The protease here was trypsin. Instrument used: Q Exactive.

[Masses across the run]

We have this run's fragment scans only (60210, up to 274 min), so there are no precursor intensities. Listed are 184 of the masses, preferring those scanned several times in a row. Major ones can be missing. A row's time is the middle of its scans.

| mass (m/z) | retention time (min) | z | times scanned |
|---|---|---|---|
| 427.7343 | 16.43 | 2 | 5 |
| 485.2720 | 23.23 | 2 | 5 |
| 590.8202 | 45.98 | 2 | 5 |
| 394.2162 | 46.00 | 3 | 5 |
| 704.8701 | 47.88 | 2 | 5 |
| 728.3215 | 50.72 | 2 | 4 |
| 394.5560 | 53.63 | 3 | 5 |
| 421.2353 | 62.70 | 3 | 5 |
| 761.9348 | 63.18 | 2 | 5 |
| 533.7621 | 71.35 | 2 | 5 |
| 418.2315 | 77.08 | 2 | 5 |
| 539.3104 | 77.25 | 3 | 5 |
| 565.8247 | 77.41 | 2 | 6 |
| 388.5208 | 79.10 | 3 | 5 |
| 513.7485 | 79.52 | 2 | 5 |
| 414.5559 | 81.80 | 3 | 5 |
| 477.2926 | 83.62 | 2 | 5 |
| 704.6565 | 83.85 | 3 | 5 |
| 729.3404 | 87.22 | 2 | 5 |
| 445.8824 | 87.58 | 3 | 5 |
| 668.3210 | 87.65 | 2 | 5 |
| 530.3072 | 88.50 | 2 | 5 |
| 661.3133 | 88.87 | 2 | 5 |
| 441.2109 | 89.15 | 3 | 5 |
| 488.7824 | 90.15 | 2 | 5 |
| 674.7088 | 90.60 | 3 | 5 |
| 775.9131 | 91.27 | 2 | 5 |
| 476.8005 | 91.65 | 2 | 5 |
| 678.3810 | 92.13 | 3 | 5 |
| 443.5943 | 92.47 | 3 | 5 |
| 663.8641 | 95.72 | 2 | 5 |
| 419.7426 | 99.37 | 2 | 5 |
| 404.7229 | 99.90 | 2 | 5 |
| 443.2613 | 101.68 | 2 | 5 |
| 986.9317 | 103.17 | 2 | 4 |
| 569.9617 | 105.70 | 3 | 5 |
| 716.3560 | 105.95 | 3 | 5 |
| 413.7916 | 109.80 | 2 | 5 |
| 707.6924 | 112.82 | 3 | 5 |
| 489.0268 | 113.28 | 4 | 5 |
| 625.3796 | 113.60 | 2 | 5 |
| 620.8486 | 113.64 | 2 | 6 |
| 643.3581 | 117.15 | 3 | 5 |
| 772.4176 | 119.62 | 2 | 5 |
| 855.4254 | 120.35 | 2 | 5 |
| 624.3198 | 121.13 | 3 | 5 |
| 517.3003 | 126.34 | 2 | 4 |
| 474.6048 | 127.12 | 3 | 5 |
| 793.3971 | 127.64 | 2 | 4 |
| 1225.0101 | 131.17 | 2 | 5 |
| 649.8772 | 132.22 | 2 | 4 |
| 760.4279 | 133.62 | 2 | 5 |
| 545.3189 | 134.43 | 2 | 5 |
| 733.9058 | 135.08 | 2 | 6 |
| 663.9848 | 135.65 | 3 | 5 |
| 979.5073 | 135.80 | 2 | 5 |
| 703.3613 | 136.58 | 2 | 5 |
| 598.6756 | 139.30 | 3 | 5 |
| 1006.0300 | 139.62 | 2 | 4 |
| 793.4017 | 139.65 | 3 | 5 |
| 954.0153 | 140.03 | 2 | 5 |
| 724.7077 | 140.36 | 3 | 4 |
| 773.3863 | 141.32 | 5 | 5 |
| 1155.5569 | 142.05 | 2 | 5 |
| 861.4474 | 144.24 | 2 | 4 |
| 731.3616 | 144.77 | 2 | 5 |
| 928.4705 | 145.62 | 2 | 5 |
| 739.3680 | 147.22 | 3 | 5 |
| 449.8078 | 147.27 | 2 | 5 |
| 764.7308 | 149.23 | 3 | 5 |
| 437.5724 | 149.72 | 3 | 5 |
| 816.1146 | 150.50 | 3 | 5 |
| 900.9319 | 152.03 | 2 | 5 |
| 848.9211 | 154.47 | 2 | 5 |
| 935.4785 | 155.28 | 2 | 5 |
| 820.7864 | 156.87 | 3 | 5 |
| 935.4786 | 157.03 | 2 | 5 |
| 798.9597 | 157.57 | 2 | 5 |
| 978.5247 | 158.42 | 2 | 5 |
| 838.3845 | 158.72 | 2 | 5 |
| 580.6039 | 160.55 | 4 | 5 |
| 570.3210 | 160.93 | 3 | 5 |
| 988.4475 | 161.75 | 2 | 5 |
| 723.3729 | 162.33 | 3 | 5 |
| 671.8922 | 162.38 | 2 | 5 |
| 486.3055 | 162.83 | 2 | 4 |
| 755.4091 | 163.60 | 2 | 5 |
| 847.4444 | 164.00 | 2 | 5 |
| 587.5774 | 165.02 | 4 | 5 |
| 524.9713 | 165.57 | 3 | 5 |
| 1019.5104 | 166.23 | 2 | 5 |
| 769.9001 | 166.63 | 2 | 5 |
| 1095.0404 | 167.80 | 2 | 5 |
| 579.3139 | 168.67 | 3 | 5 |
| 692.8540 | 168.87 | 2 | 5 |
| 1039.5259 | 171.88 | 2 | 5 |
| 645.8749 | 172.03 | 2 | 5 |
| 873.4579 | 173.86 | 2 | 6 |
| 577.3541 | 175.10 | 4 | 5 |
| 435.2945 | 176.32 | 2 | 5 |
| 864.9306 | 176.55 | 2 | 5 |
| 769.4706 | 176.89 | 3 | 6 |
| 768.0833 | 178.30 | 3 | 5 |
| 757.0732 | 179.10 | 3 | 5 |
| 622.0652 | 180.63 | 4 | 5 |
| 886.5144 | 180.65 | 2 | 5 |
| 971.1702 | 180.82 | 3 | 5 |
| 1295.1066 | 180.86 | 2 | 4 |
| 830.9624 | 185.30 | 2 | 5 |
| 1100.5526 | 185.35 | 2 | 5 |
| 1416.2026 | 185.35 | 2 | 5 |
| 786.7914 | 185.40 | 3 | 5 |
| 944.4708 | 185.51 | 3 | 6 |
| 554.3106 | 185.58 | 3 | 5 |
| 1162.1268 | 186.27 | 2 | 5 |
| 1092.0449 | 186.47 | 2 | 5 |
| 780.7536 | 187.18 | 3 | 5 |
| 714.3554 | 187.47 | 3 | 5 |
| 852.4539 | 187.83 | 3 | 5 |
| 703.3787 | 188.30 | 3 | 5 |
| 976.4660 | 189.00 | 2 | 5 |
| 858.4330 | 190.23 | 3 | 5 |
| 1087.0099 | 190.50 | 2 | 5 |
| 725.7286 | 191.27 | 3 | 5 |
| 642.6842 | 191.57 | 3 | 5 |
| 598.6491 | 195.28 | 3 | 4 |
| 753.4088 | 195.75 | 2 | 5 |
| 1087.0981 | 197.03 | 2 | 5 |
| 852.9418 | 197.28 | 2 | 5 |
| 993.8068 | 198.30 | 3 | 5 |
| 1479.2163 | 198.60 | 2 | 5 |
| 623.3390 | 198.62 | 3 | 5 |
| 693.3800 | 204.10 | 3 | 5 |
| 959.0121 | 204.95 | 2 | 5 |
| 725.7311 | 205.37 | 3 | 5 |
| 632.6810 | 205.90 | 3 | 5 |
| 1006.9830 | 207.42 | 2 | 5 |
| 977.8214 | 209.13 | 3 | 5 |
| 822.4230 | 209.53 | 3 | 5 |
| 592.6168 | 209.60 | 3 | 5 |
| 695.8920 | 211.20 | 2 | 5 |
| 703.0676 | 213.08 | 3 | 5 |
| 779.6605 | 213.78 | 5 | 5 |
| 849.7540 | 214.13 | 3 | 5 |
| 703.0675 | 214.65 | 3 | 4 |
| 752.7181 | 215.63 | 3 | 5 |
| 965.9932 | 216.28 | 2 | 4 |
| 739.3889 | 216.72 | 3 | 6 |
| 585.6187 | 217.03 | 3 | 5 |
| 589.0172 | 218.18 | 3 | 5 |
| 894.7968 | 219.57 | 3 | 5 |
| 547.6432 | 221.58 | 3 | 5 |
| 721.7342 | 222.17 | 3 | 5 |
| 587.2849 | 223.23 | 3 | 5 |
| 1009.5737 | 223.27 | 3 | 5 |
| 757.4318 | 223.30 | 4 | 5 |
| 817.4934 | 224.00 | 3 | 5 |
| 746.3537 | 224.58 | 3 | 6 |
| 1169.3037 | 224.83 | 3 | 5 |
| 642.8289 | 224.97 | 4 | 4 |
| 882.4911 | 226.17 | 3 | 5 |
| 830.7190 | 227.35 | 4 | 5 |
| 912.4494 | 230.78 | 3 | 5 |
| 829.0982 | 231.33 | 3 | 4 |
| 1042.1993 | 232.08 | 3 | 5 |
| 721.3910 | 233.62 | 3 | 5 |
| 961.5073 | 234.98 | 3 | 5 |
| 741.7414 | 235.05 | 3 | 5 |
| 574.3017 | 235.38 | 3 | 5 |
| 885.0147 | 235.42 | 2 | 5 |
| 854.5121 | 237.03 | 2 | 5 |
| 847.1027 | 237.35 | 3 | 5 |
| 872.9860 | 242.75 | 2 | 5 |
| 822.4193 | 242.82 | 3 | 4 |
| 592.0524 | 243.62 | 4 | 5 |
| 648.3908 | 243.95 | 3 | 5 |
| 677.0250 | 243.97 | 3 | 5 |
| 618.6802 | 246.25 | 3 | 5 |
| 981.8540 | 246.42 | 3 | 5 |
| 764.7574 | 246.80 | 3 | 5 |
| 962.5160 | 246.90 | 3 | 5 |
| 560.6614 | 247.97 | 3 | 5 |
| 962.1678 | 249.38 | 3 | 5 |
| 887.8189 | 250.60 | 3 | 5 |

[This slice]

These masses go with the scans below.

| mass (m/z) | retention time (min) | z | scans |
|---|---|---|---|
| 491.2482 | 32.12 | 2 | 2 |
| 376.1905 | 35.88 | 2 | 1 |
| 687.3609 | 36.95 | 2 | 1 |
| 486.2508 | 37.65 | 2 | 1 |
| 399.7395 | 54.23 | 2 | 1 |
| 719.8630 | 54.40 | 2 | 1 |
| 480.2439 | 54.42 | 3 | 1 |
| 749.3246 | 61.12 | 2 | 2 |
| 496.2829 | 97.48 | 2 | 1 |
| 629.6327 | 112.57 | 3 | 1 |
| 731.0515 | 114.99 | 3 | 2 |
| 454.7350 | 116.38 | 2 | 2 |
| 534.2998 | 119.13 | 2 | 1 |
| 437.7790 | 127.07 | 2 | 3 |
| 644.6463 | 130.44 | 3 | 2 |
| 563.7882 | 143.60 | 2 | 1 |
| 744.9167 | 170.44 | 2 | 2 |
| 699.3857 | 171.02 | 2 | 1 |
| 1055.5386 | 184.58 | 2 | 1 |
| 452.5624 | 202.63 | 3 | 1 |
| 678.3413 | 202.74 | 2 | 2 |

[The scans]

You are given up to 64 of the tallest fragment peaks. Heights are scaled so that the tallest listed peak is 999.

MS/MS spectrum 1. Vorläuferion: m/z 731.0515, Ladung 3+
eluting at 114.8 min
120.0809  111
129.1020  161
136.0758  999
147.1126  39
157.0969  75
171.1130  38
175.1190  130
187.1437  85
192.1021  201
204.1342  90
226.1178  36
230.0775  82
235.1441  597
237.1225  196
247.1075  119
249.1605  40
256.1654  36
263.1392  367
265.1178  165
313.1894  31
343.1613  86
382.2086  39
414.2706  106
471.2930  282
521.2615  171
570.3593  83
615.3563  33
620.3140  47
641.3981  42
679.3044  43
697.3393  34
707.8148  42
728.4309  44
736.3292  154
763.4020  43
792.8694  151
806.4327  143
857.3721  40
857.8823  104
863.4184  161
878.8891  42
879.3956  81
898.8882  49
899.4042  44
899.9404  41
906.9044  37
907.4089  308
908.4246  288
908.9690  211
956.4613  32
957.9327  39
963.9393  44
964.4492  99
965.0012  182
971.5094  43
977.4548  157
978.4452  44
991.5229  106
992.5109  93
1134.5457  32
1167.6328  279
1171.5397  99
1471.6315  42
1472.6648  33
Assigned peaks: 120.0809 immonium F | 129.1020 y1-18 | 136.0758 immonium Y | 147.1126 y1 | 157.0969 int VG | 171.1130 int IG | 204.1342 y2 | 230.0775 int ND | 235.1441 a2 | 263.1392 b2 | 343.1613 int VNE | 414.2706 y4 | 471.2930 y5 | 570.3593 y6 | 641.3981 y7 | 728.4309 y8 | 879.3956 b8-17 | 899.9404 y18-17^2 | 965.0012 y19^2 | 971.5094 y10 | 1167.6328 y12
Plausible peptides:
1) VYIGSFNDKPVNESAVGPIGK - very high, 99%
Likely interfering peptide: YTIGGDLGGGEGHNGWVSC(+57.02)VR (3+, m/z 731.00): 175.1190 y1 | 265.1178 b2 | 620.3140 y5 | 863.4184 y7 | 977.4548 y8 | 1171.5397 y10

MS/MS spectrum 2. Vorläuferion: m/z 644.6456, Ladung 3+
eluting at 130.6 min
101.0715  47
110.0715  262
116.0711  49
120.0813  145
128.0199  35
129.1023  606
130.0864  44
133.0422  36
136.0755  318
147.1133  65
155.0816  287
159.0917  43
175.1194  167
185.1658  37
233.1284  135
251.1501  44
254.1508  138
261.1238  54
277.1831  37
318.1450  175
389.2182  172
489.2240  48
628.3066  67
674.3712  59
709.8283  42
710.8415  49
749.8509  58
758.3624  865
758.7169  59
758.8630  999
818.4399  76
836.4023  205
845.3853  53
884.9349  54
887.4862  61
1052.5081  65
Assigned peaks: 101.0715 immonium Q | 120.0813 immonium F | 133.0422 immonium C(cam) | 136.0755 immonium Y | 155.0816 int PG | 175.1194 y1 | 233.1284 a2 | 254.1508 int PGV | 261.1238 b2 | 318.1450 b3 | 489.2240 y4 | 628.3066 y10^2 | 749.8509 y12-17^2 | 758.3624 y12^2 | 758.8630 y12^2 iso1 | 836.4023 y14^2 | 884.9349 y15^2
Plausible peptides:
1) YPGVPYTFFSQRPGC(+57.02)R - very high, 99%

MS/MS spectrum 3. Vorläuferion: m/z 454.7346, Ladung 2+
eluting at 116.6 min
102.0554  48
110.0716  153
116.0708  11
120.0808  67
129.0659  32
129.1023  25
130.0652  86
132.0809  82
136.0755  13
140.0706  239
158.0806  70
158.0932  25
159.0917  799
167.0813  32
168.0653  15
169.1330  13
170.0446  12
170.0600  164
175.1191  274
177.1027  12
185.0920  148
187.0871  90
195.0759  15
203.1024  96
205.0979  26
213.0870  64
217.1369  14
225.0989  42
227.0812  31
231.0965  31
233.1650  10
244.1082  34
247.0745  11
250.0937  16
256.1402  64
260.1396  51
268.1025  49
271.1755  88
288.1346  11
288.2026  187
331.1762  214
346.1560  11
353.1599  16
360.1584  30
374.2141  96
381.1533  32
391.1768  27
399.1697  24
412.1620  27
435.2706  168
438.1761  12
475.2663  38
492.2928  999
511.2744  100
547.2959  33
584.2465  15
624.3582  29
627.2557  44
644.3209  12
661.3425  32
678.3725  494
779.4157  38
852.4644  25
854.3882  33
Assigned peaks: 102.0554 a1 | 120.0808 immonium F | 158.0932 y1-17 | 159.0917 immonium W | 175.1191 y1 | 177.1027 int GF-28 | 203.1024 a2 | 205.0979 int GF | 213.0870 b2-18 | 231.0965 b2 | 244.1082 int WG | 260.1396 int TW-28 | 271.1755 y2-17 | 288.1346 int TW | 288.2026 y2 | 331.1762 y5-17^2 | 391.1768 int WGF | 399.1697 b3-18 | 435.2706 y3 | 475.2663 y4-17 | 492.2928 y4 | 661.3425 y5-17 | 678.3725 y5 | 779.4157 y6
Plausible peptides:
1) ETWGFLR - very high, 99%

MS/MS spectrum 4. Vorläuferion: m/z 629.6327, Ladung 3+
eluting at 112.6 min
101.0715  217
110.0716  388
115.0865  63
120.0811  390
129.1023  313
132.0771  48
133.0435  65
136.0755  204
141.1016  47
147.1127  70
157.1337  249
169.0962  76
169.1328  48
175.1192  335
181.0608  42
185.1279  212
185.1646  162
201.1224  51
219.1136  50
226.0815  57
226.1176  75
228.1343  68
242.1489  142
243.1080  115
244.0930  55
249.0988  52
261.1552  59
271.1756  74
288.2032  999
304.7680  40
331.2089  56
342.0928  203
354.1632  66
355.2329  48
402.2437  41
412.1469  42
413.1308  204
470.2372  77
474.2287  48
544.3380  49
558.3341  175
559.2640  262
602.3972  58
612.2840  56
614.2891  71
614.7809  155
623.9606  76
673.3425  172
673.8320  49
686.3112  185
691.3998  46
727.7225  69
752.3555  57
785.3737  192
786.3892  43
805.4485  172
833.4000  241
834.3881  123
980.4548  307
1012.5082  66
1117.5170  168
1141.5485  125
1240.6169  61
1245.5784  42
Assigned peaks: 101.0715 a1 | 110.0716 immonium H | 120.0811 immonium F | 133.0435 immonium C(cam) | 175.1192 y1 | 226.0815 b2-18 | 228.1343 int VQ | 244.0930 b2 | 331.2089 y3 | 342.0928 b3-17 | 412.1469 b4-18 | 413.1308 b4-17 | 558.3341 y5 | 559.2640 y9^2 | 614.2891 y10-18^2 | 614.7809 y10-17^2 | 623.9606 precursor-17^3 | 752.3555 b7-18 | 833.4000 y7 | 980.4548 y8 | 1117.5170 y9 | 1245.5784 y10
Plausible peptides:
1) QDDALVQHFC(+57.02)DQVGVR - very high, 99%
Likely interfering peptide: LATSGFAVENIVSEHGEK (3+, m/z 629.99): 147.1127 y1 | 185.1279 b2 | 470.2372 y4 | 686.3112 y6 | 785.3737 y7 | 1012.5082 y9 | 1141.5485 y10 | 1240.6169 y11

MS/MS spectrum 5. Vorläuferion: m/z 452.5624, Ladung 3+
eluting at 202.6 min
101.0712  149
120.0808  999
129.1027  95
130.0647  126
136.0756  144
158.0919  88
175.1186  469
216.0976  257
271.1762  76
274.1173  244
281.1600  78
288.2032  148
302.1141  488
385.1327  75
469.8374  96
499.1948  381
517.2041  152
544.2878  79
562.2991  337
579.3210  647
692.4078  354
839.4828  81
Assigned peaks: 101.0712 immonium Q | 120.0808 immonium F | 136.0756 immonium Y | 158.0919 y1-17 | 175.1186 y1 | 216.0976 int NT | 271.1762 y2-17 | 274.1173 a2 | 288.2032 y2 | 302.1141 b2 | 499.1948 b4-18 | 517.2041 b4 | 562.2991 y4-17 | 579.3210 y4 | 692.4078 y5 | 839.4828 y6
Plausible peptides:
1) DWNTFLQYLR - very high, 99%

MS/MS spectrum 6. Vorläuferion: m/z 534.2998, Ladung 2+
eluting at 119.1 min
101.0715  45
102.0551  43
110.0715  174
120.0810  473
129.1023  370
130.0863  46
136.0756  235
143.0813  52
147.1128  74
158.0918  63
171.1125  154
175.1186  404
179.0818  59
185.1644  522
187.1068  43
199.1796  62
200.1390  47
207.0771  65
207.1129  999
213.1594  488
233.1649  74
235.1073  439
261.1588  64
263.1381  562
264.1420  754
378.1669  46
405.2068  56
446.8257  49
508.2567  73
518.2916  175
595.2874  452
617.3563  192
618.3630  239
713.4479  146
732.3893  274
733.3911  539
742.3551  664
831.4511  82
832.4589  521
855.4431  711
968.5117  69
Assigned peaks: 120.0810 immonium F | 158.0918 y1-17 | 175.1186 y1 | 185.1644 a2 | 213.1594 b2 | 508.2567 y4 | 595.2874 y5 | 742.3551 y6 | 855.4431 y7
Plausible peptides:
1) VLLFSTMTR - very high, 99%

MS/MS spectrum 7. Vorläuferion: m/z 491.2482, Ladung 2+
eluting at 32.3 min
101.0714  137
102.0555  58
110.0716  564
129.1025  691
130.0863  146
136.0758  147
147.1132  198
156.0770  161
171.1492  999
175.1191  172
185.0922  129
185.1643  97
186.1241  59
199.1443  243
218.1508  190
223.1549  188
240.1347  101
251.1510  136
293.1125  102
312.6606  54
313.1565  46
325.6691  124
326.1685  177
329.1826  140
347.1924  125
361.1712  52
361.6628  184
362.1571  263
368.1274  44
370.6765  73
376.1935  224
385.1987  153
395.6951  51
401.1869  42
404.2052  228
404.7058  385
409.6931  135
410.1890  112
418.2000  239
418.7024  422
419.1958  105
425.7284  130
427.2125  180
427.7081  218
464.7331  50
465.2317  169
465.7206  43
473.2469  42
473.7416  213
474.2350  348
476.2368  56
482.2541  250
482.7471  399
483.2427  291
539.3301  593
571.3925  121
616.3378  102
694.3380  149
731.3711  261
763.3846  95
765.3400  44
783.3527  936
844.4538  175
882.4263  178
Assigned peaks: 102.0555 immonium E | 129.1025 y1-18 | 130.0863 y1-17 | 136.0758 immonium Y | 147.1132 y1 | 171.1492 a2 | 199.1443 b2 | 218.1508 y2 | 329.1826 y3-18 | 347.1924 y3 | 476.2368 y4 | 765.3400 y7-18 | 783.3527 y7 | 882.4263 y8
Plausible peptides:
1) VVGSYEEAK - very high, 99%

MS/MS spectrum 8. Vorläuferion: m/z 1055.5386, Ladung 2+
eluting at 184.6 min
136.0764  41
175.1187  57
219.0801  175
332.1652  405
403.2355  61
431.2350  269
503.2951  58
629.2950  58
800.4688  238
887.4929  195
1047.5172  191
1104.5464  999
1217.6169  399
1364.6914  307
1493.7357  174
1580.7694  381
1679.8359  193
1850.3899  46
Assigned peaks: 175.1187 y1 | 219.0801 b2 | 332.1652 b3 | 403.2355 a4 | 431.2350 b4 | 503.2951 y5 | 800.4688 y8 | 887.4929 y9 | 1047.5172 y10 | 1104.5464 y11 | 1217.6169 y12 | 1364.6914 y13 | 1493.7357 y14 | 1580.7694 y15 | 1679.8359 y16
Plausible peptides:
1) SMLVVSEFIGC(+57.02)SPSLSGAIR - very high, 99%

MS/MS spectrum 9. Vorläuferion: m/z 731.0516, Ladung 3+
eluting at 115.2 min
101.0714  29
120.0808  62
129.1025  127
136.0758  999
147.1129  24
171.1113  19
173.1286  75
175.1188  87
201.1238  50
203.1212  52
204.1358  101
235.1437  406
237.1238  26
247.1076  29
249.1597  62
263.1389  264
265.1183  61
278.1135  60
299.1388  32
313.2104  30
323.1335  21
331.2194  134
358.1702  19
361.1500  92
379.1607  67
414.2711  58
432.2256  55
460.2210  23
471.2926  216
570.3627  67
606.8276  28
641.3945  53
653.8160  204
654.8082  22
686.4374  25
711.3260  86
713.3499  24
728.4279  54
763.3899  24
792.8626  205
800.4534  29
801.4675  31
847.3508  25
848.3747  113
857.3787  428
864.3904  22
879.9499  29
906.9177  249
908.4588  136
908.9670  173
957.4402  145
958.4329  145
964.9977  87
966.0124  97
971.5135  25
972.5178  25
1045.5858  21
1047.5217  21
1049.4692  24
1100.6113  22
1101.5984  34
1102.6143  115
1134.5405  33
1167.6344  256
Same precursor as scan 1 and at about the same time. The peaks in common include that scan's y4, y5, y6, y7, y8, y10, y12 and y19^2.
Assigned peaks: 120.0808 immonium F | 129.1025 y1-18 | 136.0758 immonium Y | 147.1129 y1 | 171.1113 int IG | 204.1358 y2 | 235.1437 a2 | 263.1389 b2 | 358.1702 int NDK | 414.2711 y4 | 471.2926 y5 | 570.3627 y6 | 641.3945 y7 | 728.4279 y8 | 879.9499 y17^2 | 908.4588 y18^2 | 908.9670 y18^2 iso1 | 964.9977 y19^2 | 971.5135 y10 | 972.5178 y10 iso1 | 1167.6344 y12
Plausible peptides:
1) VYIGSFNDKPVNESAVGPIGK - very high, 99%

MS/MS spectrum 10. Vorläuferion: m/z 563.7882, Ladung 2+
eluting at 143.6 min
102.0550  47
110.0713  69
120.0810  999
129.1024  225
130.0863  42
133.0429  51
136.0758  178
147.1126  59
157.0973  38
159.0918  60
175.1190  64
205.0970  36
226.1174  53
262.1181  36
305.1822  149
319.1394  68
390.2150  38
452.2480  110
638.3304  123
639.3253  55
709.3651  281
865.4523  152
Assigned peaks: 120.0810 immonium F | 129.1024 y1-18 | 130.0863 y1-17 | 147.1126 y1 | 157.0973 int GV | 159.0918 immonium W | 205.0970 int GF | 262.1181 b3 | 305.1822 y3 | 319.1394 b4 | 452.2480 y4 | 638.3304 y5 | 709.3651 y6 | 865.4523 y8
Plausible peptides:
1) GGFGVAWFSAK - very high, 99%

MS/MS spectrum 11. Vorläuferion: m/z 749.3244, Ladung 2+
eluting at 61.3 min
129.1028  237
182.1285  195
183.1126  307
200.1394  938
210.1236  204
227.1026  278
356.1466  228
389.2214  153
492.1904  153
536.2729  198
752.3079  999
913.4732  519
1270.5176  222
Assigned peaks: 200.1394 a2 | 210.1236 b2-18 | 227.1026 int PE | 356.1466 int PEE | 389.2214 int PYK | 492.1904 y4 | 752.3079 y6 | 1270.5176 y10
Plausible peptides:
1) QVPEEYPYKDDD - high, 85%

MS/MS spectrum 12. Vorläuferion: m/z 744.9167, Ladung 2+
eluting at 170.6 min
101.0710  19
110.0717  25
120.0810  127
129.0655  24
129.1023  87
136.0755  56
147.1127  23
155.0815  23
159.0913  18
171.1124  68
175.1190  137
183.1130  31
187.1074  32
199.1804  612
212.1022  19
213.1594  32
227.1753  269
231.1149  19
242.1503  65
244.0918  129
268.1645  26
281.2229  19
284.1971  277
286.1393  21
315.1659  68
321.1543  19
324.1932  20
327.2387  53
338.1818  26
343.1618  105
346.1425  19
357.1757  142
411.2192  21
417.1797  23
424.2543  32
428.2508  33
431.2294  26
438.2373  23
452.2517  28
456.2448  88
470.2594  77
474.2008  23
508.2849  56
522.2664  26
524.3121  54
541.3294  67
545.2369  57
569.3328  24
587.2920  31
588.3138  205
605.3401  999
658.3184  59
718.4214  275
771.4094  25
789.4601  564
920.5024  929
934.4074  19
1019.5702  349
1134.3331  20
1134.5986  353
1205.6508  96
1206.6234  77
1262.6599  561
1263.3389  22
Assigned peaks: 101.0710 int GA-28 | 129.0655 int GA | 136.0755 immonium Y | 155.0815 int PG | 171.1124 int LG | 175.1190 y1 | 199.1804 a2 | 227.1753 b2 | 231.1149 int VM | 242.1503 int LGA | 244.0918 int GAD | 268.1645 int IPG | 284.1971 b3 | 286.1393 int ADV | 321.1543 y2-17 | 338.1818 y2 | 343.1618 int GADV | 346.1425 int DVM | 357.1757 int LGAD | 417.1797 int ADVM | 431.2294 int PGLY | 452.2517 b5-18 | 470.2594 b5 | 508.2849 y4 | 569.3328 b6 | 588.3138 y5-17 | 605.3401 y5 | 718.4214 y6 | 771.4094 b8 | 789.4601 y7 | 920.5024 y8 | 1019.5702 y9 | 1134.5986 y10 | 1262.6599 y12
Plausible peptides:
1) LLGADVMAIPGLYR - very high, 99%

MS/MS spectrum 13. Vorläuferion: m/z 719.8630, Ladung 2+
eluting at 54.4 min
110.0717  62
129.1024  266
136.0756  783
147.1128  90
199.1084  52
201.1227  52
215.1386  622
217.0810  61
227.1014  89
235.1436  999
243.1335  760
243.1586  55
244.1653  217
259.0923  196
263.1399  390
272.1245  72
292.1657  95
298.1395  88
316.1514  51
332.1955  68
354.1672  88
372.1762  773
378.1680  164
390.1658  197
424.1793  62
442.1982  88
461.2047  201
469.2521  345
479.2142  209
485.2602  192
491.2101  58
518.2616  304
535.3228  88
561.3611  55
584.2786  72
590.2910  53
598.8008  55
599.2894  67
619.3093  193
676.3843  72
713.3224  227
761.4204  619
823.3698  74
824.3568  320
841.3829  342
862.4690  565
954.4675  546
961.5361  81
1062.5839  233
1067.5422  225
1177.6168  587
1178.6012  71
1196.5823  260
Assigned peaks: 110.0717 immonium H | 129.1024 y1-18 | 147.1128 y1 | 201.1227 y2-17 | 215.1386 a2 | 243.1335 b2 | 259.0923 int EE | 332.1955 y3 | 354.1672 b3-18 | 372.1762 b3 | 469.2521 y4 | 485.2602 b4 | 584.2786 y5 | 590.2910 y10-17^2 | 598.8008 y10^2 | 713.3224 y6 | 823.3698 y7-18 | 824.3568 y7-17 | 841.3829 y7 | 954.4675 y8 | 1067.5422 y9 | 1196.5823 y10
Plausible peptides:
1) IEELLQEDHNAK - very high, 99%

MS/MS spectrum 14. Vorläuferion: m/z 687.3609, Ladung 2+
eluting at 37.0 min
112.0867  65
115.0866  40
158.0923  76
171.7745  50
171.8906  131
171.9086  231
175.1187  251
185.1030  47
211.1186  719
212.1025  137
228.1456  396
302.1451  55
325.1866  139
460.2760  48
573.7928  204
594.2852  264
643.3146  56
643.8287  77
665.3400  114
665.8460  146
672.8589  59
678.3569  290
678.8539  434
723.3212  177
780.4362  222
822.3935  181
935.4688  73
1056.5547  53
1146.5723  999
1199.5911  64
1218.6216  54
Assigned peaks: 112.0867 immonium R-17 | 158.0923 y1-17 | 175.1187 y1 | 211.1186 b2-17 | 212.1025 int PN | 228.1456 b2 | 302.1451 y3-17 | 325.1866 int PNL | 573.7928 y11^2 | 594.2852 y6 | 678.3569 precursor-18^2 | 678.8539 precursor-17^2 | 723.3212 y7 | 780.4362 b7 | 822.3935 y8 | 935.4688 y9 | 1146.5723 y11 | 1199.5911 b12
Plausible peptides:
1) ARPNLVESTSGSR - very high, 99%

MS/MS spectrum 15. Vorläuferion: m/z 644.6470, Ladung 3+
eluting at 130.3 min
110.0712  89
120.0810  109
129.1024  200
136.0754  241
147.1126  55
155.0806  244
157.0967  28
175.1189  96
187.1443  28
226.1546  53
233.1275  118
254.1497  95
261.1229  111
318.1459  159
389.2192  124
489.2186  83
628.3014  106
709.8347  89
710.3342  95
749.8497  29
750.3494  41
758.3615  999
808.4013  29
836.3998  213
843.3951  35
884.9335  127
Same precursor as scan 2 and at about the same time. Shared peaks include scan 2's b2, b3, y1, y4, y10^2, y12^2, y14^2 and y15^2.
Assigned peaks: 120.0810 immonium F | 129.1024 int GV-28 | 136.0754 immonium Y | 155.0806 int PG | 157.0967 int GV | 175.1189 y1 | 233.1275 a2 | 254.1497 int PGV | 261.1229 b2 | 318.1459 b3 | 489.2186 y4 | 628.3014 y10^2 | 709.8347 y11^2 | 710.3342 y11^2 iso1 | 749.8497 y12-17^2 | 750.3494 y12-17^2 iso1 | 758.3615 y12^2 | 836.3998 y14^2 | 843.3951 y7-17 | 884.9335 y15^2
Plausible peptides:
1) YPGVPYTFFSQRPGC(+57.02)R - very high, 99%

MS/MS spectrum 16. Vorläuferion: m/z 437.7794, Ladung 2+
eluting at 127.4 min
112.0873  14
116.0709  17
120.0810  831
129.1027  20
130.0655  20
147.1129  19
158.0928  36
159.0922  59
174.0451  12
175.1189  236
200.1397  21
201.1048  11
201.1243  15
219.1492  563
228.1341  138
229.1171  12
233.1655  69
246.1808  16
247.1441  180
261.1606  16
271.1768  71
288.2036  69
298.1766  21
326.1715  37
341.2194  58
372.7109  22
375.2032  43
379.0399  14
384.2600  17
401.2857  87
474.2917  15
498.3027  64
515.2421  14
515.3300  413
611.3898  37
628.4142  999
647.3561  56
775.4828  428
Assigned peaks: 112.0873 immonium R-17 | 120.0810 immonium F | 158.0928 y1-17 | 175.1189 y1 | 200.1397 int LN-28 | 219.1492 a2 | 228.1341 int LN | 233.1655 int FL-28 | 247.1441 b2 | 261.1606 int FL | 271.1768 y2-17 | 288.2036 y2 | 341.2194 int LNI | 375.2032 int FLN | 384.2600 y3-17 | 401.2857 y3 | 498.3027 y4-17 | 515.3300 y4 | 611.3898 y5-17 | 628.4142 y5 | 775.4828 y6
Plausible peptides:
1) VFLNILR - very high, 99%

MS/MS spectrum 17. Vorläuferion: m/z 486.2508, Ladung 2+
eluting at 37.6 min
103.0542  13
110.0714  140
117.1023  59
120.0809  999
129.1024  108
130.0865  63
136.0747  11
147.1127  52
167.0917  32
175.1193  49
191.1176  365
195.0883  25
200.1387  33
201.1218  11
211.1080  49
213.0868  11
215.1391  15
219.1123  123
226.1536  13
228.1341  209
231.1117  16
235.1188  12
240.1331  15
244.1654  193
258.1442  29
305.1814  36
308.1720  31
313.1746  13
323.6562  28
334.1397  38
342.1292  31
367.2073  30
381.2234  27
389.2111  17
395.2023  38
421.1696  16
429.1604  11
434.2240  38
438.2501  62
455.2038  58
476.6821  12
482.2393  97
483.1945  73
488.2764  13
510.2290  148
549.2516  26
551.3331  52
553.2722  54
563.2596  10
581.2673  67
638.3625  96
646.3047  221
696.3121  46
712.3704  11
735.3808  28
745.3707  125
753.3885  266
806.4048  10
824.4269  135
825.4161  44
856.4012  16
Assigned peaks: 110.0714 immonium H | 120.0809 immonium F | 129.1024 y1-18 | 130.0865 y1-17 | 147.1127 y1 | 167.0917 int GH-28 | 191.1176 a2 | 195.0883 int GH | 201.1218 int SL | 219.1123 b2 | 226.1536 y2-18 | 235.1188 int HP | 240.1331 int SLG-18 | 244.1654 y2 | 258.1442 int SLG | 308.1720 int LGH | 334.1397 b3 | 381.2234 y3 | 395.2023 int SLGH | 421.1696 b4 | 438.2501 y4 | 551.3331 y5 | 638.3625 y6 | 735.3808 y7-18 | 753.3885 y7 | 824.4269 y8
Plausible peptides:
1) FADSLGHPK - very high, 99%

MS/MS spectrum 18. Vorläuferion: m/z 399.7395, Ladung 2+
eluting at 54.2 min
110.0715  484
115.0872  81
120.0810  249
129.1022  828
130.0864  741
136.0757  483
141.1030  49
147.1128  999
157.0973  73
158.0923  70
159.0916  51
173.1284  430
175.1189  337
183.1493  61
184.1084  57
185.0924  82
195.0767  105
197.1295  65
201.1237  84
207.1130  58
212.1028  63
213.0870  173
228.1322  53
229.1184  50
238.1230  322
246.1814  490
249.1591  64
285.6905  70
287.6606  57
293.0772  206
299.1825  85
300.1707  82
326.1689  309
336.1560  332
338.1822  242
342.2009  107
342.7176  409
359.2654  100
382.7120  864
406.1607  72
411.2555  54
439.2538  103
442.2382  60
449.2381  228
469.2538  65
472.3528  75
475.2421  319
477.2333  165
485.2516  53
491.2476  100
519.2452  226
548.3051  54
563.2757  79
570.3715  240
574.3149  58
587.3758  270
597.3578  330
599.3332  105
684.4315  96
Assigned peaks: 129.1022 y1-18 | 130.0864 y1-17 | 147.1128 y1 | 184.1084 a2 | 195.0767 b2-17 | 212.1028 b2 | 246.1814 y2 | 326.1689 int PDL | 342.2009 int DLL | 342.7176 y6^2 | 359.2654 y3 | 439.2538 int PDLL | 472.3528 y4 | 587.3758 y5 | 684.4315 y6
Plausible peptides:
1) NPDLLVK - high, 95%

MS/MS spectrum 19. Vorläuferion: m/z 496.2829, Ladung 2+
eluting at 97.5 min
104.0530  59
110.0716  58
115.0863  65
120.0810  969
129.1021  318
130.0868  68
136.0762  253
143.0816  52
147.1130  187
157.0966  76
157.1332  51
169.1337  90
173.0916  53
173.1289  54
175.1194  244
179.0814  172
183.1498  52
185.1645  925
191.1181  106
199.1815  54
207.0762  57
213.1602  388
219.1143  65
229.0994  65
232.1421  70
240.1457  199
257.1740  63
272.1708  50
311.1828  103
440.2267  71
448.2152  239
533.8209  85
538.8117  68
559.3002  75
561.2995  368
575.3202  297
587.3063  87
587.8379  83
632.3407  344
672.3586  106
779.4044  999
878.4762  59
Assigned peaks: 120.0810 immonium F | 175.1194 y1 | 185.1645 a2 | 191.1181 int FA-28 | 213.1602 b2 | 219.1143 int FA | 232.1421 y2 | 448.2152 y4 | 561.2995 y5 | 632.3407 y6 | 779.4044 y7 | 878.4762 y8
Plausible peptides:
1) LVFAISEGR - very high, 99%

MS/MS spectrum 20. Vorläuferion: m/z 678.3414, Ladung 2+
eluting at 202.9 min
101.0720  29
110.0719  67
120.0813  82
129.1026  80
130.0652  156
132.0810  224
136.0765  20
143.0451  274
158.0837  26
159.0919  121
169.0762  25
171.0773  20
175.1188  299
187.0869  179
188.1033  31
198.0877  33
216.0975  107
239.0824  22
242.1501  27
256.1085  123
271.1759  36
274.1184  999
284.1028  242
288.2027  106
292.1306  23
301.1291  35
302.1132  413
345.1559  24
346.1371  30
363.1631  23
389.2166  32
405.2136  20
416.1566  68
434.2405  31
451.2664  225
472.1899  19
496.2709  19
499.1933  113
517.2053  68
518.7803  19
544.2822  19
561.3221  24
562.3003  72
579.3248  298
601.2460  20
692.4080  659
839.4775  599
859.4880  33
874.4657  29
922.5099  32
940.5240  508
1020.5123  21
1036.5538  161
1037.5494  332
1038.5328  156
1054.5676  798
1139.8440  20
The same neutral mass as scan 5, at another charge and at about the same time. Shared peaks include scan 5's b2, b4, y1, y2, y4, y5 and y6.
Assigned peaks: 101.0720 immonium Q | 120.0813 immonium F | 136.0765 immonium Y | 159.0919 immonium W | 175.1188 y1 | 188.1033 int NT-28 | 198.0877 int NT-18 | 216.0975 int NT | 242.1501 int LQ | 271.1759 y2-17 | 274.1184 a2 | 284.1028 b2-18 | 288.2027 y2 | 292.1306 int QY | 301.1291 int WN | 302.1132 b2 | 345.1559 int NTF-18 | 363.1631 int NTF | 389.2166 int FLQ | 405.2136 int LQY | 416.1566 b3 | 434.2405 y3-17 | 451.2664 y3 | 499.1933 b4-18 | 517.2053 b4 | 518.7803 y8-18^2 | 562.3003 y4-17 | 579.3248 y4 | 692.4080 y5 | 839.4775 y6 | 922.5099 y7-18 | 940.5240 y7 | 1036.5538 y8-18 | 1037.5494 y8-17 | 1054.5676 y8
Plausible peptides:
1) DWNTFLQYLR - very high, 99%

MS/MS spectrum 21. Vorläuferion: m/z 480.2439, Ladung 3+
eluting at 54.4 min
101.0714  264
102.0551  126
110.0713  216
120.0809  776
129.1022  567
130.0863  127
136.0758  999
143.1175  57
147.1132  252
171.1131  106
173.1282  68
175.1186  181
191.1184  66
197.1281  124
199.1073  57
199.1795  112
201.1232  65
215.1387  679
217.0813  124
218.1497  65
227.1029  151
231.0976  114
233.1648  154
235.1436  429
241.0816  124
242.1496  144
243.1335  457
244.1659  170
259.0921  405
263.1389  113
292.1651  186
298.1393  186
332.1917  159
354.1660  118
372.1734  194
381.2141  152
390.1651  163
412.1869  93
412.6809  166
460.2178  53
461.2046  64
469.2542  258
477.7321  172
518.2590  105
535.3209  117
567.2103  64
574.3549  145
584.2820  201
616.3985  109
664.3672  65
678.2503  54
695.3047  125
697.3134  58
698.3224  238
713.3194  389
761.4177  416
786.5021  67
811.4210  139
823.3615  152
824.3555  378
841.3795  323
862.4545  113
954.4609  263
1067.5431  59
The same neutral mass as scan 13, at another charge and at about the same time. Shared peaks include scan 13's y1, y3, y4, y5, y6, y7, y8 and y9.
Assigned peaks: 101.0714 immonium Q | 102.0551 immonium E | 110.0713 immonium H | 129.1022 y1-18 | 130.0863 y1-17 | 147.1132 y1 | 201.1232 y2-17 | 215.1387 a2 | 218.1497 y2 | 243.1335 b2 | 332.1917 y3 | 354.1660 b3-18 | 372.1734 b3 | 412.1869 y7-18^2 | 412.6809 y7-17^2 | 469.2542 y4 | 477.7321 y8^2 | 584.2820 y5 | 695.3047 y6-18 | 713.3194 y6 | 823.3615 y7-18 | 824.3555 y7-17 | 841.3795 y7 | 954.4609 y8 | 1067.5431 y9
Plausible peptides:
1) IEELLQEDHNAK - very high, 99%

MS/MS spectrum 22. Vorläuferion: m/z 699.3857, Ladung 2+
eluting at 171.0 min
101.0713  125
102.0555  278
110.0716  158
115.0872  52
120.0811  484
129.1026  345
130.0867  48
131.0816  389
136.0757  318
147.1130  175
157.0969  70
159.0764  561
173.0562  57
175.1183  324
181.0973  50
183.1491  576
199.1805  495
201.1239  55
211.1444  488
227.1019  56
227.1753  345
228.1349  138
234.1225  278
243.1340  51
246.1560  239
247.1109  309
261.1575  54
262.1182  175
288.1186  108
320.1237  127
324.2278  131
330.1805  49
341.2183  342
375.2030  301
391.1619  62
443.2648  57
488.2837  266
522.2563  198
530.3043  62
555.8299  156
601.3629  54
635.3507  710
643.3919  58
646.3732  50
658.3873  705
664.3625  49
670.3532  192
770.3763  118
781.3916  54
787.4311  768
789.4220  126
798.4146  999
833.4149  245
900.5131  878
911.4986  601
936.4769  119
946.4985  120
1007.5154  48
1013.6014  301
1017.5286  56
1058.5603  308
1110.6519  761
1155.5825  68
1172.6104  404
Assigned peaks: 102.0555 immonium E | 131.0816 a2 | 159.0764 b2 | 175.1183 y1 | 246.1560 y2 | 288.1186 b3 | 324.2278 int PLL | 375.2030 y3 | 488.2837 y4 | 555.8299 y10^2 | 601.3629 y5 | 658.3873 y6 | 787.4311 y7 | 900.5131 y8 | 1013.6014 y9 | 1110.6519 y10
Plausible peptides:
1) SAEPLLEGLLEAR - very high, 99%
Likely interfering peptide: LLNFIYPSLYR (2+, m/z 699.89): 227.1753 b2 | 341.2183 b3 | 635.3507 y5 | 798.4146 y6 | 911.4986 y7 | 1058.5603 y8 | 1172.6104 y9

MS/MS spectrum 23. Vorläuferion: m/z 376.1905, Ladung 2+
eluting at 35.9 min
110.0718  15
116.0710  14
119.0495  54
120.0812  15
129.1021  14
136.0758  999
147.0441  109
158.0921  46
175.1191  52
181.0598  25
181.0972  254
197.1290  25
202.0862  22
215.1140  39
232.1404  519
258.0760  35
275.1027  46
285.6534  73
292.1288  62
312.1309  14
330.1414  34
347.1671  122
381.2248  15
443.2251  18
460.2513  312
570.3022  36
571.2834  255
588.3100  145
Assigned peaks: -
Plausible peptides: unidentified

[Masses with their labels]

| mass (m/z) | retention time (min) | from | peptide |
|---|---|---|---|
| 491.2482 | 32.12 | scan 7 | VVGSYEEAK |
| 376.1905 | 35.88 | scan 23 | unknown |
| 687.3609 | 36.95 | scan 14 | ARPNLVESTSGSR |
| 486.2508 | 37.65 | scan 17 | FADSLGHPK |
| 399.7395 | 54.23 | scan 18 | NPDLLVK |
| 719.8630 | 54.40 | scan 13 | IEELLQEDHNAK |
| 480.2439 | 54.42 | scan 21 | IEELLQEDHNAK |
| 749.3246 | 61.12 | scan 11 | QVPEEYPYKDDD |
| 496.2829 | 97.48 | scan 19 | LVFAISEGR |
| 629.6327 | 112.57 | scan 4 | QDDALVQHFC(+57.02)DQVGVR |
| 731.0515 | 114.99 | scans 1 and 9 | VYIGSFNDKPVNESAVGPIGK |
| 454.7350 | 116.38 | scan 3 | ETWGFLR |
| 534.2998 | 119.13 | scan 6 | VLLFSTMTR |
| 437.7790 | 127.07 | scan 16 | VFLNILR |
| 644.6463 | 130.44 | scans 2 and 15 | YPGVPYTFFSQRPGC(+57.02)R |
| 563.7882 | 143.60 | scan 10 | GGFGVAWFSAK |
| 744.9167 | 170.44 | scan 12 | LLGADVMAIPGLYR |
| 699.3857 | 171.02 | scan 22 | SAEPLLEGLLEAR |
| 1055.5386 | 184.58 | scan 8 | SMLVVSEFIGC(+57.02)SPSLSGAIR |
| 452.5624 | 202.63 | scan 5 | DWNTFLQYLR |
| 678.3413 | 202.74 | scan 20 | DWNTFLQYLR |